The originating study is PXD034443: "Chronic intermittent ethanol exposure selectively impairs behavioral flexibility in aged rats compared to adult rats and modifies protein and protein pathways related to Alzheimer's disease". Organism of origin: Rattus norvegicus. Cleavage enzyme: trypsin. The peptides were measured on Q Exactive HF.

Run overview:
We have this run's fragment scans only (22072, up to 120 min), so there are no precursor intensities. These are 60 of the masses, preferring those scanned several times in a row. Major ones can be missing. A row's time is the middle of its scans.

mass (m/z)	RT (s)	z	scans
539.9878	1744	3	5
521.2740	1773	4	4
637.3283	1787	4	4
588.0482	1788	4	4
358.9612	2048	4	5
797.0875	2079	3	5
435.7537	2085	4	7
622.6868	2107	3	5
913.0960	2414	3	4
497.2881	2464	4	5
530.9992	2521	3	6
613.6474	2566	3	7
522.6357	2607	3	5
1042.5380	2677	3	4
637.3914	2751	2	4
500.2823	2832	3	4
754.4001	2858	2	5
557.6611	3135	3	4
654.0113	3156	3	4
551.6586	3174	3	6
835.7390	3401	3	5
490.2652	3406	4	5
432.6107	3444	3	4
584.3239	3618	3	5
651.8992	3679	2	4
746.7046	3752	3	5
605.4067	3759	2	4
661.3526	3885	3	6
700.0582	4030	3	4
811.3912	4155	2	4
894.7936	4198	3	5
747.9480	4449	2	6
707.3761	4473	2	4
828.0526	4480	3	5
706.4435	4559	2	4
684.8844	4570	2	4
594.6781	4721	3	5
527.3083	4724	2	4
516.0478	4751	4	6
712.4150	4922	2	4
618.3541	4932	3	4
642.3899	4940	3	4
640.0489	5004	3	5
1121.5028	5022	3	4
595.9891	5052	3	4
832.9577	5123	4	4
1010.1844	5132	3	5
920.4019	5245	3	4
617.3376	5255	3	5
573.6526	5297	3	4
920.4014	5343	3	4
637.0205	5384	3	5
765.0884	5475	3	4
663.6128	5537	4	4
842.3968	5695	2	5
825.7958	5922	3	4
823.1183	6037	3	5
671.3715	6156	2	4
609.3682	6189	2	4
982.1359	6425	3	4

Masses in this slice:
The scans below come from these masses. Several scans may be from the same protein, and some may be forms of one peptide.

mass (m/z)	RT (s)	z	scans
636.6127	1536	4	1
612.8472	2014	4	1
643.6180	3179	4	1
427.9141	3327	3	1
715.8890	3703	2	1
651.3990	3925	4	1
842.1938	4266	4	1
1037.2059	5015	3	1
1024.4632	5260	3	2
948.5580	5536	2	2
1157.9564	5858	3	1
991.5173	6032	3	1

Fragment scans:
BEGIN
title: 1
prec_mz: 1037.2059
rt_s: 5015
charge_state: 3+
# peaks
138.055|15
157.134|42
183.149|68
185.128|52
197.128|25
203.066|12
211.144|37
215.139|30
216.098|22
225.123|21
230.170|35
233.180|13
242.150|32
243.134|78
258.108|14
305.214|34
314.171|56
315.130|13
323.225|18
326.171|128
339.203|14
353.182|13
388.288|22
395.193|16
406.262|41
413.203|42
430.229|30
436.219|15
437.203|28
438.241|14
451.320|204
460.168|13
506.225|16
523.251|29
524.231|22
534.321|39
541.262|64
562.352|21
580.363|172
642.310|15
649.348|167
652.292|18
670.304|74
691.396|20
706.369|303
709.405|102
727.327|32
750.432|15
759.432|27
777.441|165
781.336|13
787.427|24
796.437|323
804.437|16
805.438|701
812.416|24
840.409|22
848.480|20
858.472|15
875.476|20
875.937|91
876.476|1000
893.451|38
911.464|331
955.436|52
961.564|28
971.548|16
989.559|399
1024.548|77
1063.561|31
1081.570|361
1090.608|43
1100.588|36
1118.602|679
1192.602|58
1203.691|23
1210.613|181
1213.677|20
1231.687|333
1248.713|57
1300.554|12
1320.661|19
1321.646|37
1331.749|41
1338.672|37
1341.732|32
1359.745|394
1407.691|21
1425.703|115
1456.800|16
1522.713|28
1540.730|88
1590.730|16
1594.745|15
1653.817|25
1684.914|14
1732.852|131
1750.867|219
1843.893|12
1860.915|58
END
Explained peaks: 451.32 is y1 | 580.36 is y2 | 709.41 is y3 | 796.44 is y4 | 911.46 is y5 | 1024.55 is y6 | 1081.57 is y7 | 1210.61 is y8 | 1338.67 is y9 | 1425.70 is y10 | 1540.73 is y11 | 1653.82 is y12 | 1750.87 is y13 | 875.94 is y13^2+ | 406.26 is b1 | 534.32 is b2 | 649.35 is b3 | 706.37 is b4 | 805.44 is b5 | 876.48 is b6 | 989.56 is b7 | 1118.60 is b8 | 1231.69 is b9 | 1359.75 is b10 | 1456.80 is b11 | 1684.91 is b13 | 562.35 is y2-H2O | 691.40 is y3-H2O | 893.45 is y5-H2O | 1063.56 is y7-H2O | 1192.60 is y8-H2O | 1320.66 is y9-H2O | 1321.65 is y9-NH3 | 1407.69 is y10-H2O | 1522.71 is y11-H2O | 1732.85 is y13-H2O | 1860.92 is y14-H2O | 787.43 is b5-H2O | 858.47 is b6-H2O | 971.55 is b7-H2O | 1100.59 is b8-H2O | 1213.68 is b9-H2O | 1341.73 is b10-H2O | 777.44 is a5 | 848.48 is a6 | 961.56 is a7 | 1090.61 is a8 | 1203.69 is a9 | 1331.75 is a10 | 157.13 is AL-CO internal | 183.15 is PL-CO internal | 185.13 is AL internal | 203.07 is N(deam)S internal | 211.14 is PL internal | 215.14 is LE-CO internal | 216.10 is SQ internal | 225.12 is LE-H2O internal | 242.15 is IQ internal | 243.13 is LE internal | 258.11 is QE internal | 314.17 is ALE internal | 315.13 is QEG internal | 326.17 is PLN(deam) internal | 339.20 is IQP internal | 413.20 is PLN(deam)S internal | 460.17 is N(deam)SQE internal | 541.26 is PLN(deam)SQ internal | 670.30 is PLN(deam)SQE internal | 305.21 is cleaved tag
Top hit: (tmtpro)-TQDGVALEIQPLN(deam)SQEGLDSEEK(tmtpro) (firm, 99%)

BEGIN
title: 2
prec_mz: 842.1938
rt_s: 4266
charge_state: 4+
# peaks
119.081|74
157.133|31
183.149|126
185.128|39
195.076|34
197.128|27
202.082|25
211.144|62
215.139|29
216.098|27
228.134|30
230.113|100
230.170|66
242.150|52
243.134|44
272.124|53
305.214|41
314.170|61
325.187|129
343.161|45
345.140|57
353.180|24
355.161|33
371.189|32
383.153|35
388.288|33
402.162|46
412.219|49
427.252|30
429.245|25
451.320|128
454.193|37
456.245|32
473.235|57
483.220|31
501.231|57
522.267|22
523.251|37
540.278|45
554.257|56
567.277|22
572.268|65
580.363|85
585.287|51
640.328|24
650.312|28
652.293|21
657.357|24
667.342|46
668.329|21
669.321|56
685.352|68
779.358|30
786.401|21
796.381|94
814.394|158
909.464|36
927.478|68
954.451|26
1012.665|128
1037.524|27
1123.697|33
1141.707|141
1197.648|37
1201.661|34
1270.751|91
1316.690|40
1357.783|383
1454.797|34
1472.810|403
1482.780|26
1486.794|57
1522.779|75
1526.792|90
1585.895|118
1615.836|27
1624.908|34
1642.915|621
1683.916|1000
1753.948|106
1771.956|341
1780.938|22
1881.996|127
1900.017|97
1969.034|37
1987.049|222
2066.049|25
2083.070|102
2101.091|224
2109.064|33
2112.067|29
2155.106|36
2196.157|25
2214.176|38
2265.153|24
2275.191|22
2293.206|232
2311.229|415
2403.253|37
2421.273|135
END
Explained peaks: 451.32 is y1 | 580.36 is y2 | 1012.67 is y3 | 1141.71 is y4 | 1270.75 is y5 | 1357.78 is y6 | 1472.81 is y7 | 1585.90 is y8 | 1642.92 is y9 | 1771.96 is y10 | 1900.02 is y11 | 1987.05 is y12 | 2101.09 is y13 | 2214.18 is y14 | 2311.23 is y15 | 230.11 is b2 | 345.14 is b3 | 402.16 is b4 | 501.23 is b5 | 572.27 is b6 | 685.35 is b7 | 814.39 is b8 | 927.48 is b9 | 1123.70 is y4-H2O | 1454.80 is y7-H2O | 1624.91 is y9-H2O | 1753.95 is y10-H2O | 1882.00 is y11-H2O | 1969.03 is y12-H2O | 2083.07 is y13-H2O | 2196.16 is y14-H2O | 2293.21 is y15-H2O | 2421.27 is y16-H2O | 483.22 is b5-H2O | 554.26 is b6-H2O | 667.34 is b7-H2O | 668.33 is b7-NH3 | 796.38 is b8-H2O | 909.46 is b9-H2O | 1037.52 is b10-H2O | 473.24 is a5 | 657.36 is a7 | 786.40 is a8 | 157.13 is AL-CO internal | 183.15 is PL-CO internal | 185.13 is AL internal | 202.08 is NS internal | 211.14 is PL internal | 215.14 is LE-CO internal | 216.10 is SQ internal | 228.13 is LN internal | 242.15 is IQ internal | 243.13 is LE internal | 272.12 is DGV internal | 314.17 is ALE internal | 325.19 is PLN internal | 343.16 is DGVA internal | 412.22 is PLNS internal | 427.25 is ALEI internal | 540.28 is PLNSQ internal | 669.32 is PLNSQE internal | 305.21 is cleaved tag
Top hit: TQDGVALEIQPLNSQEGLDSEEK(tmtpro)EK(tmtpro) (firm, 99%)

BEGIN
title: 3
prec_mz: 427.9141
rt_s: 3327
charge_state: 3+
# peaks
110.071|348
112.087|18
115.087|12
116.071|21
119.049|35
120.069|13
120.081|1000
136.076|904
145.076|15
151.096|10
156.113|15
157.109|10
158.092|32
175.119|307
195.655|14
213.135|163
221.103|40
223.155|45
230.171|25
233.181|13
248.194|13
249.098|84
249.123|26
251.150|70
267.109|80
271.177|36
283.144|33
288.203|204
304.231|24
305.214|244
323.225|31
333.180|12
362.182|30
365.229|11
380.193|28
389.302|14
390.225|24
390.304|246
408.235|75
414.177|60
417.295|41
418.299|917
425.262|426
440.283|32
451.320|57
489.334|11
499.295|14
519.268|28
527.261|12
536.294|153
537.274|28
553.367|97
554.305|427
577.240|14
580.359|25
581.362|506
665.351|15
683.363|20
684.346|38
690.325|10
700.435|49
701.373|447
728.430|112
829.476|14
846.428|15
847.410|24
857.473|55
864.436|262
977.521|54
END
Explained peaks: 175.12 is y1 | 288.20 is y2 | 425.26 is y3 | 213.14 is y3^2+ | 554.31 is y4 | 701.37 is y5 | 864.44 is y6 | 418.30 is b1 | 581.36 is b2 | 728.43 is b3 | 857.47 is b4 | 157.11 is y1-H2O | 158.09 is y1-NH3 | 271.18 is y2-NH3 | 408.24 is y3-NH3 | 536.29 is y4-H2O | 537.27 is y4-NH3 | 683.36 is y5-H2O | 684.35 is y5-NH3 | 846.43 is y6-H2O | 847.41 is y6-NH3 | 390.30 is a1 | 553.37 is a2 | 700.44 is a3 | 829.48 is a4 | 223.16 is HL-CO internal | 249.10 is EH-H2O internal | 251.15 is HL internal | 267.11 is EH internal | 362.18 is EHL-H2O internal | 380.19 is EHL internal | 414.18 is FEH internal | 527.26 is FEHL internal | 577.24 is YFEH internal | 110.07 is H immonium | 112.09 is R-NH3 immonium | 120.08 is F immonium | 136.08 is Y immonium | 305.21 is cleaved tag
Top hit: (tmtpro)-LYFEHLR (firm, 99%)

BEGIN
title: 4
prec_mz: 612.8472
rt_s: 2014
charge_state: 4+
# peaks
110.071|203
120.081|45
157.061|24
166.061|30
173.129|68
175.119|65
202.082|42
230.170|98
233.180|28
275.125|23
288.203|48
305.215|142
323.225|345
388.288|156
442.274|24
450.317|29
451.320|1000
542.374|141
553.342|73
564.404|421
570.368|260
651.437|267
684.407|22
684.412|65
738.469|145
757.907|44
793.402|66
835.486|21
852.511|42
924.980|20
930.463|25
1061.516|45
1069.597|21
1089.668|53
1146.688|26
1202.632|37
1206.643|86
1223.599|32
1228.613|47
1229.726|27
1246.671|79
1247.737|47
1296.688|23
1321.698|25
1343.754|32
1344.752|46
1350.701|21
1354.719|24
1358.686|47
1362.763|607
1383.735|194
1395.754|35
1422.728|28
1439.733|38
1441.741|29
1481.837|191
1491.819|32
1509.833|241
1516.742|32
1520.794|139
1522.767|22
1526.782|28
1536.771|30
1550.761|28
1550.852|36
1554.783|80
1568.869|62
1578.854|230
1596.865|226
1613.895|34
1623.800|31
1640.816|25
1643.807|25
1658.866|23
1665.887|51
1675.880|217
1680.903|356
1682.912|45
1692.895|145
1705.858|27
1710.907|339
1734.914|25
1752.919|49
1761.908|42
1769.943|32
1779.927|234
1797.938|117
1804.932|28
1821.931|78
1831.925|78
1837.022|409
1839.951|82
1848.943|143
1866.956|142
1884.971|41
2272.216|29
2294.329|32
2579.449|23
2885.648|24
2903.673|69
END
Explained peaks: 451.32 is y1 | 564.40 is y2 | 651.44 is y3 | 738.47 is y4 | 852.51 is y5 | 1089.67 is b4 | 1146.69 is b5 | 1247.74 is b6 | 1362.76 is b7 | 1509.83 is b8 | 1596.87 is b9 | 1710.91 is b10 | 1797.94 is b11 | 1884.97 is b12 | 835.49 is y5-NH3 | 1229.73 is b6-H2O | 1344.75 is b7-H2O | 1491.82 is b8-H2O | 1578.85 is b9-H2O | 1692.90 is b10-H2O | 1779.93 is b11-H2O | 1866.96 is b12-H2O | 1481.84 is a8 | 1568.87 is a9 | 1682.91 is a10 | 1769.94 is a11 | 202.08 is SN internal | 110.07 is H immonium | 120.08 is F immonium | 305.22 is cleaved tag
Top hit: (tmtpro)-K(tmtpro)HNTGTDFSNSSIK(tmtpro) (firm, 98%)

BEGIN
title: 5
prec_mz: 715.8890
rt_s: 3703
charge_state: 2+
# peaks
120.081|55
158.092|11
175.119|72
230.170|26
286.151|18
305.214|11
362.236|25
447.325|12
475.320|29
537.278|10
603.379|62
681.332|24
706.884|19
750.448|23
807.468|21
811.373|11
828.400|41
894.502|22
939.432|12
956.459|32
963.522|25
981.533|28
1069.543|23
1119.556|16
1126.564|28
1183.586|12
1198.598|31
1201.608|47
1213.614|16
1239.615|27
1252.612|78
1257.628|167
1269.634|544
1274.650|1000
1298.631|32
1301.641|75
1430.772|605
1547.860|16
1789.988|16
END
Explained peaks: 175.12 is y1 | 537.28 is y4 | 681.33 is y6 | 828.40 is y7 | 956.46 is y8 | 1069.54 is y9 | 362.24 is b1 | 475.32 is b2 | 603.38 is b3 | 750.45 is b4 | 807.47 is b5 | 894.50 is b6 | 981.53 is b7 | 158.09 is y1-NH3 | 286.15 is y2-NH3 | 811.37 is y7-NH3 | 939.43 is y8-NH3 | 963.52 is b7-H2O | 447.33 is a2 | 706.88 is precursor-H2O^2+ | 1430.77 is precursor | 120.08 is F immonium | 305.21 is cleaved tag
Top hit: (tmtpro)-GLQFGSSFQR (firm, 99%)

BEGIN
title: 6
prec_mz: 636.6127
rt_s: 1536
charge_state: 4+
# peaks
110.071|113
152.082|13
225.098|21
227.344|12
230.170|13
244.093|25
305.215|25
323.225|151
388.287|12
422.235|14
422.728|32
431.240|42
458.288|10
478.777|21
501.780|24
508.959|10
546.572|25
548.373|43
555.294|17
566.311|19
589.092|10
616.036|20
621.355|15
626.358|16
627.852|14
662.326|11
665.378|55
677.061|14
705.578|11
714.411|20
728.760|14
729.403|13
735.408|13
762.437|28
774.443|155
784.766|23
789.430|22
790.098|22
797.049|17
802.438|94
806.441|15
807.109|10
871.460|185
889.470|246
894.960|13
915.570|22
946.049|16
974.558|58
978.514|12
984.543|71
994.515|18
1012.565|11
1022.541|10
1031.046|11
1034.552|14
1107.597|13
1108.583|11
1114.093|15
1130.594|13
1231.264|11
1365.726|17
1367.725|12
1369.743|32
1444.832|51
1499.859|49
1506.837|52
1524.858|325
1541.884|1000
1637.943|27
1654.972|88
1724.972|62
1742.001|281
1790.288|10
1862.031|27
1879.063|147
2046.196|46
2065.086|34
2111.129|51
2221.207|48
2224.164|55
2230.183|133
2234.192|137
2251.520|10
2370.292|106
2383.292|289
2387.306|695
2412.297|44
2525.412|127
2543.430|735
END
Explained peaks: 548.37 is y2 | 915.57 is y5 | 458.29 is y5^2+ | 1444.83 is y10 | 1541.88 is y11 | 1654.97 is y12 | 1742.00 is y13 | 1879.06 is y14 | 566.31 is b3 | 665.38 is b4 | 802.44 is b5 | 889.47 is b6 | 501.78 is b7^2+ | 714.41 is y10-NH3^2+ | 1524.86 is y11-NH3 | 762.44 is y11-H2O^2+ | 1637.94 is y12-NH3 | 1724.97 is y13-NH3 | 1862.03 is y14-NH3 | 871.46 is b6-H2O | 984.54 is b7-H2O | 774.44 is a5 | 2543.43 is precursor | 225.10 is HS internal | 110.07 is H immonium | 305.22 is cleaved tag
Top hit: (tmtpro)-SSSVHSIPSTANRPNRPK(tmtpro) (good, 90%)

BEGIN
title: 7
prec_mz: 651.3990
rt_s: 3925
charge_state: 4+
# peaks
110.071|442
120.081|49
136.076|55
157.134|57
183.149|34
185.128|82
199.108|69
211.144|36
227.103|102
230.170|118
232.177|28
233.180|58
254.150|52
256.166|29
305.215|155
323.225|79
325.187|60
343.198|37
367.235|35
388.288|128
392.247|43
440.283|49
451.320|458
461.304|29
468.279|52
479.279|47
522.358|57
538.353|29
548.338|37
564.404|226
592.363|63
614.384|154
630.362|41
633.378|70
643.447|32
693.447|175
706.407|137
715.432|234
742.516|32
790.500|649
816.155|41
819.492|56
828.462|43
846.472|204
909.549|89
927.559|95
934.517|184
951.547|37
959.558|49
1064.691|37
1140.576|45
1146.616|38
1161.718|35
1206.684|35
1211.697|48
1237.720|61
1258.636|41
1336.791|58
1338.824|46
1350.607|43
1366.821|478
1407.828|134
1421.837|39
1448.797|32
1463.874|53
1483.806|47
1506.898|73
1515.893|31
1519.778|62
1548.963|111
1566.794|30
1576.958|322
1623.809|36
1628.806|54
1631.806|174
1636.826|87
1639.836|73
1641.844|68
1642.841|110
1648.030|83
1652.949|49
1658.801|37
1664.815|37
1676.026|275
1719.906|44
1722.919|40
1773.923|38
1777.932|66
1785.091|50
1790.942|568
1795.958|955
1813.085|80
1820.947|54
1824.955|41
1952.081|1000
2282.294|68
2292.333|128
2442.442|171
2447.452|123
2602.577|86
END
Explained peaks: 451.32 is y1 | 564.40 is y2 | 693.45 is y3 | 790.50 is y4 | 927.56 is y5 | 392.25 is b1 | 479.28 is b2 | 592.36 is b3 | 706.41 is b4 | 819.49 is b5 | 934.52 is b6 | 1366.82 is b7 | 1463.87 is b8 | 1576.96 is b9 | 1676.03 is b10 | 1813.09 is b11 | 909.55 is y5-H2O | 1338.82 is a7 | 1548.96 is a9 | 1648.03 is a10 | 1785.09 is a11 | 2602.58 is precursor | 643.45 is K(tmtpro)PL internal | 742.52 is K(tmtpro)PLV internal | 110.07 is H immonium | 305.22 is cleaved tag
Top hit: (tmtpro)-SSLNLDK(tmtpro)PLVHPEIK(tmtpro) (firm, 99%)

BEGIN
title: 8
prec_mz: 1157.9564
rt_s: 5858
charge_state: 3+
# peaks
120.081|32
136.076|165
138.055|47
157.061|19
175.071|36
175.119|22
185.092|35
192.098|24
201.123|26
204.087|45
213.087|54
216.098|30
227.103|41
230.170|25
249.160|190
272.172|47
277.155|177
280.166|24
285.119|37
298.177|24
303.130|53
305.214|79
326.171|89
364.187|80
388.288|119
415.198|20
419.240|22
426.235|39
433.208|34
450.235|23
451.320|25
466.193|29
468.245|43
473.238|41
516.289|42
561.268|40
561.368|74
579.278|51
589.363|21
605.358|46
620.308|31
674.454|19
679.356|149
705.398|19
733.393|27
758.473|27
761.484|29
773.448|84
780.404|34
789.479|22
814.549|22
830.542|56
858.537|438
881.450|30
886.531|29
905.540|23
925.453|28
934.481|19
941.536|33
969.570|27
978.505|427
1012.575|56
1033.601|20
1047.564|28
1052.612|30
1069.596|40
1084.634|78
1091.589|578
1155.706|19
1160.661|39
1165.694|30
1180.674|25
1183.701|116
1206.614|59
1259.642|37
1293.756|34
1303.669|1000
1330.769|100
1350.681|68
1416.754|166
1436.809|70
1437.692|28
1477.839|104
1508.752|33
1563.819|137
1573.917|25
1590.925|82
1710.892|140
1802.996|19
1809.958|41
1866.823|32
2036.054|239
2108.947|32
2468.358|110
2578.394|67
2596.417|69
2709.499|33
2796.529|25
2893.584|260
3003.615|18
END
Explained peaks: 175.12 is y1 | 272.17 is y2 | 419.24 is y3 | 679.36 is y5 | 780.40 is y6 | 881.45 is y7 | 978.51 is y8 | 1091.59 is y9 | 1206.61 is y10 | 1303.67 is y11 | 1416.75 is y12 | 1563.82 is y13 | 1710.89 is y14 | 1809.96 is y15 | 2036.05 is y17 | 2468.36 is y18 | 2596.42 is y19 | 2709.50 is y20 | 2796.53 is y21 | 2893.58 is y22 | 277.16 is b2 | 364.19 is b3 | 579.28 is b5 | 1436.81 is b10 | 2578.39 is y19-H2O | 3003.62 is y23-H2O | 433.21 is b4-H2O | 561.27 is b5-H2O | 249.16 is a2 | 157.06 is SS-H2O internal | 175.07 is SS internal | 185.09 is PS internal | 201.12 is LS internal | 213.09 is PD internal | 216.10 is SQ internal | 227.10 is PE internal | 280.17 is PSI-H2O internal | 285.12 is SSQ-H2O internal | 298.18 is PSI internal | 303.13 is SSQ internal | 326.17 is PEV internal | 426.24 is QPSI internal | 473.24 is PEVF internal | 561.37 is QK(tmtpro) internal | 620.31 is PEVFF internal | 674.45 is IQK(tmtpro) internal | 733.39 is PEVFFL internal | 758.47 is K(tmtpro)PEV internal | 761.48 is SIQK(tmtpro) internal | 858.54 is PSIQK(tmtpro) internal | 120.08 is F immonium | 136.08 is Y immonium | 305.21 is cleaved tag
Top hit: YLSSQPSIQK(tmtpro)PEVFFLPDLPTTPYFPR (firm, 99%)

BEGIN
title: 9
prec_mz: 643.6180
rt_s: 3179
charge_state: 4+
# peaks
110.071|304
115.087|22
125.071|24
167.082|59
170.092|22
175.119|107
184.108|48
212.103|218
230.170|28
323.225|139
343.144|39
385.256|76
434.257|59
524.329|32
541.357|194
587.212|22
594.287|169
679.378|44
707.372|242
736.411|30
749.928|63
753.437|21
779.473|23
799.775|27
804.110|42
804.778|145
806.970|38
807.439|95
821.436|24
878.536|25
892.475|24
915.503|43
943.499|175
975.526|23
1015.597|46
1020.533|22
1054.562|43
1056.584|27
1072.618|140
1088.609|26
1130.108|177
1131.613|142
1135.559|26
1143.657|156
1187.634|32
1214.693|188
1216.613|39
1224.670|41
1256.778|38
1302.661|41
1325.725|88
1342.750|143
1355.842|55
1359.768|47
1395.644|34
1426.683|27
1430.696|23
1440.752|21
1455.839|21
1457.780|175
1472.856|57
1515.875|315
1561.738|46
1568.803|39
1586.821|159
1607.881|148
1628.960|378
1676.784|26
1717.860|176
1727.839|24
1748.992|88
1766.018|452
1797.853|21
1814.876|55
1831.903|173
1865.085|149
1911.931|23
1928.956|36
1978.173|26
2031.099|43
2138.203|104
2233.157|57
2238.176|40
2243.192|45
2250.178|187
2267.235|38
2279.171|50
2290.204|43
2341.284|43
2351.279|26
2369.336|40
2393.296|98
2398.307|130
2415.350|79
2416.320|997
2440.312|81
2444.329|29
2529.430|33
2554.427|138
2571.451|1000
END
Explained peaks: 175.12 is y1 | 385.26 is y3 | 541.36 is y4 | 753.44 is y6 | 1256.78 is y8 | 1355.84 is y9 | 1515.88 is y10 | 1628.96 is y11 | 1766.02 is y12 | 1865.09 is y13 | 1978.17 is y14 | 2138.20 is y15 | 434.26 is b1 | 594.29 is b2 | 707.37 is b3 | 943.50 is b5 | 1056.58 is b6 | 1216.61 is b7 | 2031.10 is b12 | 524.33 is y4-NH3 | 736.41 is y6-NH3 | 749.93 is y10-NH3^2+ | 1748.99 is y12-NH3 | 2267.24 is b14-NH3 | 679.38 is a3 | 915.50 is a5 | 2571.45 is precursor | 110.07 is H immonium
Top hit: (tmtpro)-EC(cam)IVHLC(cam)VAK(tmtpro)PDRPLR (firm, 99%)

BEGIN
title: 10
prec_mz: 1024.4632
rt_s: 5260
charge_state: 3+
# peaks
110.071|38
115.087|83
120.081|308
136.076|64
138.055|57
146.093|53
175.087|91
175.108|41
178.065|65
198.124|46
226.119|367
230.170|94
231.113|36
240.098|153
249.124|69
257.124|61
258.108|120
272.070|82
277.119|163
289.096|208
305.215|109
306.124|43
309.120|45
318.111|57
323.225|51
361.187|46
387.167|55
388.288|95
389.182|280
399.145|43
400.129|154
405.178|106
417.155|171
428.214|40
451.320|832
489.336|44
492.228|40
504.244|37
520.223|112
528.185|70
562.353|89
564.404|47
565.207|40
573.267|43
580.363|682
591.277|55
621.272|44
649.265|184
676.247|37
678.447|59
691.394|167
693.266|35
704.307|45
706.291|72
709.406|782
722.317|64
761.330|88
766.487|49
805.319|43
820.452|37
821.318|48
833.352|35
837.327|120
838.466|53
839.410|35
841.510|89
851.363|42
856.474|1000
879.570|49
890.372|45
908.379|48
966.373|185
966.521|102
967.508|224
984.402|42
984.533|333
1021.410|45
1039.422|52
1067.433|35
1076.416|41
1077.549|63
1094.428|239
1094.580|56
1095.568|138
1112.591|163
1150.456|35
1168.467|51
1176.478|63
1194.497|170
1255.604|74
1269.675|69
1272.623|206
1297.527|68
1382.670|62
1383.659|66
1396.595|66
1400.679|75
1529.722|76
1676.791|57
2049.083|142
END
Explained peaks: no assignments
Top hit: none found

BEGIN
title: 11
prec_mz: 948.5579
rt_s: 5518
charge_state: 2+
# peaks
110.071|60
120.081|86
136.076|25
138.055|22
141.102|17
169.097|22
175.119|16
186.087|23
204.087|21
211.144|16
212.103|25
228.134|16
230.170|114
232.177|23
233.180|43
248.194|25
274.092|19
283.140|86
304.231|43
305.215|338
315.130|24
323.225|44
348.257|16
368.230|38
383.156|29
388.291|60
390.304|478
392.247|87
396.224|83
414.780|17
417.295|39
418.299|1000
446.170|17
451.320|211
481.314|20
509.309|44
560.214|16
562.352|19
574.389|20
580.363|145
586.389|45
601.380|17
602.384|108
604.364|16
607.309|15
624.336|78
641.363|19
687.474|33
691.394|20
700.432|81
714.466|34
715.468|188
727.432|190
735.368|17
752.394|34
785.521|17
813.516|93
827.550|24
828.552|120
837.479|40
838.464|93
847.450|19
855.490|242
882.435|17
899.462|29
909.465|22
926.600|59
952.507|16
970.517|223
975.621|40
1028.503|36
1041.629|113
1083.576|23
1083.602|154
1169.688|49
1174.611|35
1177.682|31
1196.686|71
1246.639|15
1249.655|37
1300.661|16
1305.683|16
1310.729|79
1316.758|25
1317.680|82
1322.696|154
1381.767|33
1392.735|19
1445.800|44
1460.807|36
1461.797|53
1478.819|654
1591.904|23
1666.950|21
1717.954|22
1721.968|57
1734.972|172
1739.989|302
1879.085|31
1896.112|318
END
Explained peaks: 451.32 is y1 | 580.36 is y2 | 727.43 is y3 | 855.49 is y4 | 970.52 is y5 | 1083.60 is y6 | 1196.69 is y7 | 1310.73 is y8 | 1381.77 is y9 | 1478.82 is y10 | 418.30 is b1 | 586.39 is b3 | 700.43 is b4 | 813.52 is b5 | 926.60 is b6 | 1041.63 is b7 | 1169.69 is b8 | 1316.76 is b9 | 1445.80 is b10 | 562.35 is y2-H2O | 837.48 is y4-H2O | 838.46 is y4-NH3 | 952.51 is y5-H2O | 1460.81 is y10-H2O | 1461.80 is y10-NH3 | 390.30 is a1 | 785.52 is a5 | 1896.11 is precursor | 141.10 is PA-CO internal | 169.10 is PA internal | 186.09 is AN internal | 228.13 is NL internal | 283.14 is PAN internal | 396.22 is PANL internal | 509.31 is PANLL internal | 624.34 is PANLLD internal | 120.08 is F immonium | 305.22 is cleaved tag
Top hit: (tmtpro)-LPANLLDQFEK(tmtpro) (tentative, 60%); (tmtpro)-IPANLLDQFEK(tmtpro) (speculative, 35%)

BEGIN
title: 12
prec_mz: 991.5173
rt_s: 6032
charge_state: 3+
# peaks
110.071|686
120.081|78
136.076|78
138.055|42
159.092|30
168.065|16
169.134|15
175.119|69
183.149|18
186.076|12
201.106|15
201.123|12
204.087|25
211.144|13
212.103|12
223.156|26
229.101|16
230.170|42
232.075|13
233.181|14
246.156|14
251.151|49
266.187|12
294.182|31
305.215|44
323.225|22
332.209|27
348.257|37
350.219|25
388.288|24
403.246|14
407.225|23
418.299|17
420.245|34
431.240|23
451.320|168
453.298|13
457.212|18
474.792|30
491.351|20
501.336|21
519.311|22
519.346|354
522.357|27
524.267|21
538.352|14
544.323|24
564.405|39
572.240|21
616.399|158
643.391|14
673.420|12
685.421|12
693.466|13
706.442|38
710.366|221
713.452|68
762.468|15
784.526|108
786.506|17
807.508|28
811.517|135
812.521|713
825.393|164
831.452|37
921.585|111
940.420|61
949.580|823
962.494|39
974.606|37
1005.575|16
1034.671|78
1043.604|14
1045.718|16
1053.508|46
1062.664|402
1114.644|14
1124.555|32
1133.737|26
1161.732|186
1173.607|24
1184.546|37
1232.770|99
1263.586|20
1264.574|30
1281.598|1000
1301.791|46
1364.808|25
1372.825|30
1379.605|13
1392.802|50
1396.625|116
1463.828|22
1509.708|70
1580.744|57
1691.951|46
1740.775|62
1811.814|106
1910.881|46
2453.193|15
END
Explained peaks: 175.12 is y1 | 246.16 is y2 | 524.27 is y4 | 710.37 is y6 | 825.39 is y7 | 940.42 is y8 | 1053.51 is y9 | 1184.55 is y10 | 1281.60 is y11 | 1396.63 is y12 | 1509.71 is y13 | 1580.74 is y14 | 1740.78 is y15 | 1811.81 is y16 | 1910.88 is y17 | 519.35 is b2 | 616.40 is b3 | 713.45 is b4 | 812.52 is b5 | 949.58 is b6 | 1062.66 is b7 | 1161.73 is b8 | 1232.77 is b9 | 1392.80 is b10 | 1463.83 is b11 | 1691.95 is b13 | 1263.59 is y11-H2O | 1264.57 is y11-NH3 | 1379.61 is y12-NH3 | 501.34 is b2-H2O | 491.35 is a2 | 784.53 is a5 | 921.59 is a6 | 1034.67 is a7 | 1133.74 is a8 | 1364.81 is a10 | 183.15 is LP-CO internal | 201.11 is PM-CO internal | 211.14 is LP internal | 223.16 is HL-CO internal | 229.10 is PM internal | 232.08 is AC(cam) internal | 251.15 is HL internal | 294.18 is PPV internal | 350.22 is VHL internal | 431.24 is PPVH internal | 457.21 is LDPM internal | 544.32 is PPVHL internal | 572.24 is PMLDD internal | 643.39 is PPVHLV internal | 110.07 is H immonium | 120.08 is F immonium | 305.22 is cleaved tag
Top hit: (tmtpro)-TLPPVHLVAC(cam)ALDPMLDDSVMFAR (firm, 98%)

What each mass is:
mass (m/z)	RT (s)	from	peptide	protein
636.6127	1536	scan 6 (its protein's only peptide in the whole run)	(tmtpro)-SSSVHSIPSTANRPNRPK(tmtpro)	Kcnma1 (rests on one peptide)
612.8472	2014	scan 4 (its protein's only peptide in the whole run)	(tmtpro)-K(tmtpro)HNTGTDFSNSSIK(tmtpro)	Vcpip1 (rests on one peptide)
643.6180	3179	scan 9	(tmtpro)-EC(cam)IVHLC(cam)VAK(tmtpro)PDRPLR	Prkar1b
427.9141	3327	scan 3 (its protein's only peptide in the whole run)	(tmtpro)-LYFEHLR	Ganc (rests on one peptide)
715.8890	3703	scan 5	(tmtpro)-GLQFGSSFQR	Dlgap2
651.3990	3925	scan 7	(tmtpro)-SSLNLDK(tmtpro)PLVHPEIK(tmtpro)	Dlgap2
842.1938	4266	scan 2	TQDGVALEIQPLNSQEGLDSEEK(tmtpro)EK(tmtpro)	Atp2b4
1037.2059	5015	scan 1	(tmtpro)-TQDGVALEIQPLN(deam)SQEGLDSEEK(tmtpro)	Atp2b4
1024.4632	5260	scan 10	unassigned	-
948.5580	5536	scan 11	(tmtpro)-LPANLLDQFEK(tmtpro) (I or L uncertain)	Dlgap2 (or a close relative)
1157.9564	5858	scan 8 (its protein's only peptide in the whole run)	YLSSQPSIQK(tmtpro)PEVFFLPDLPTTPYFPR	Asphd2 (rests on one peptide)
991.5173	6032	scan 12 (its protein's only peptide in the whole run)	(tmtpro)-TLPPVHLVAC(cam)ALDPMLDDSVMFAR	Lipe (rests on one peptide)

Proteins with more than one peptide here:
- Scans 1 and 2: 2 peptides of Plasma membrane calcium-transporting ATPase 4 (Atp2b4, Q64542). These scans cover residues 315-339 of its 1203 residues.
- Scans 5, 7 and 11: 3 peptides of Disks large-associated protein 2 (Dlgap2, P97837). These scans cover residues 191-201, 389-403 and 800-809 of its 1059 residues. 1 of the peptides could also come from a close relative.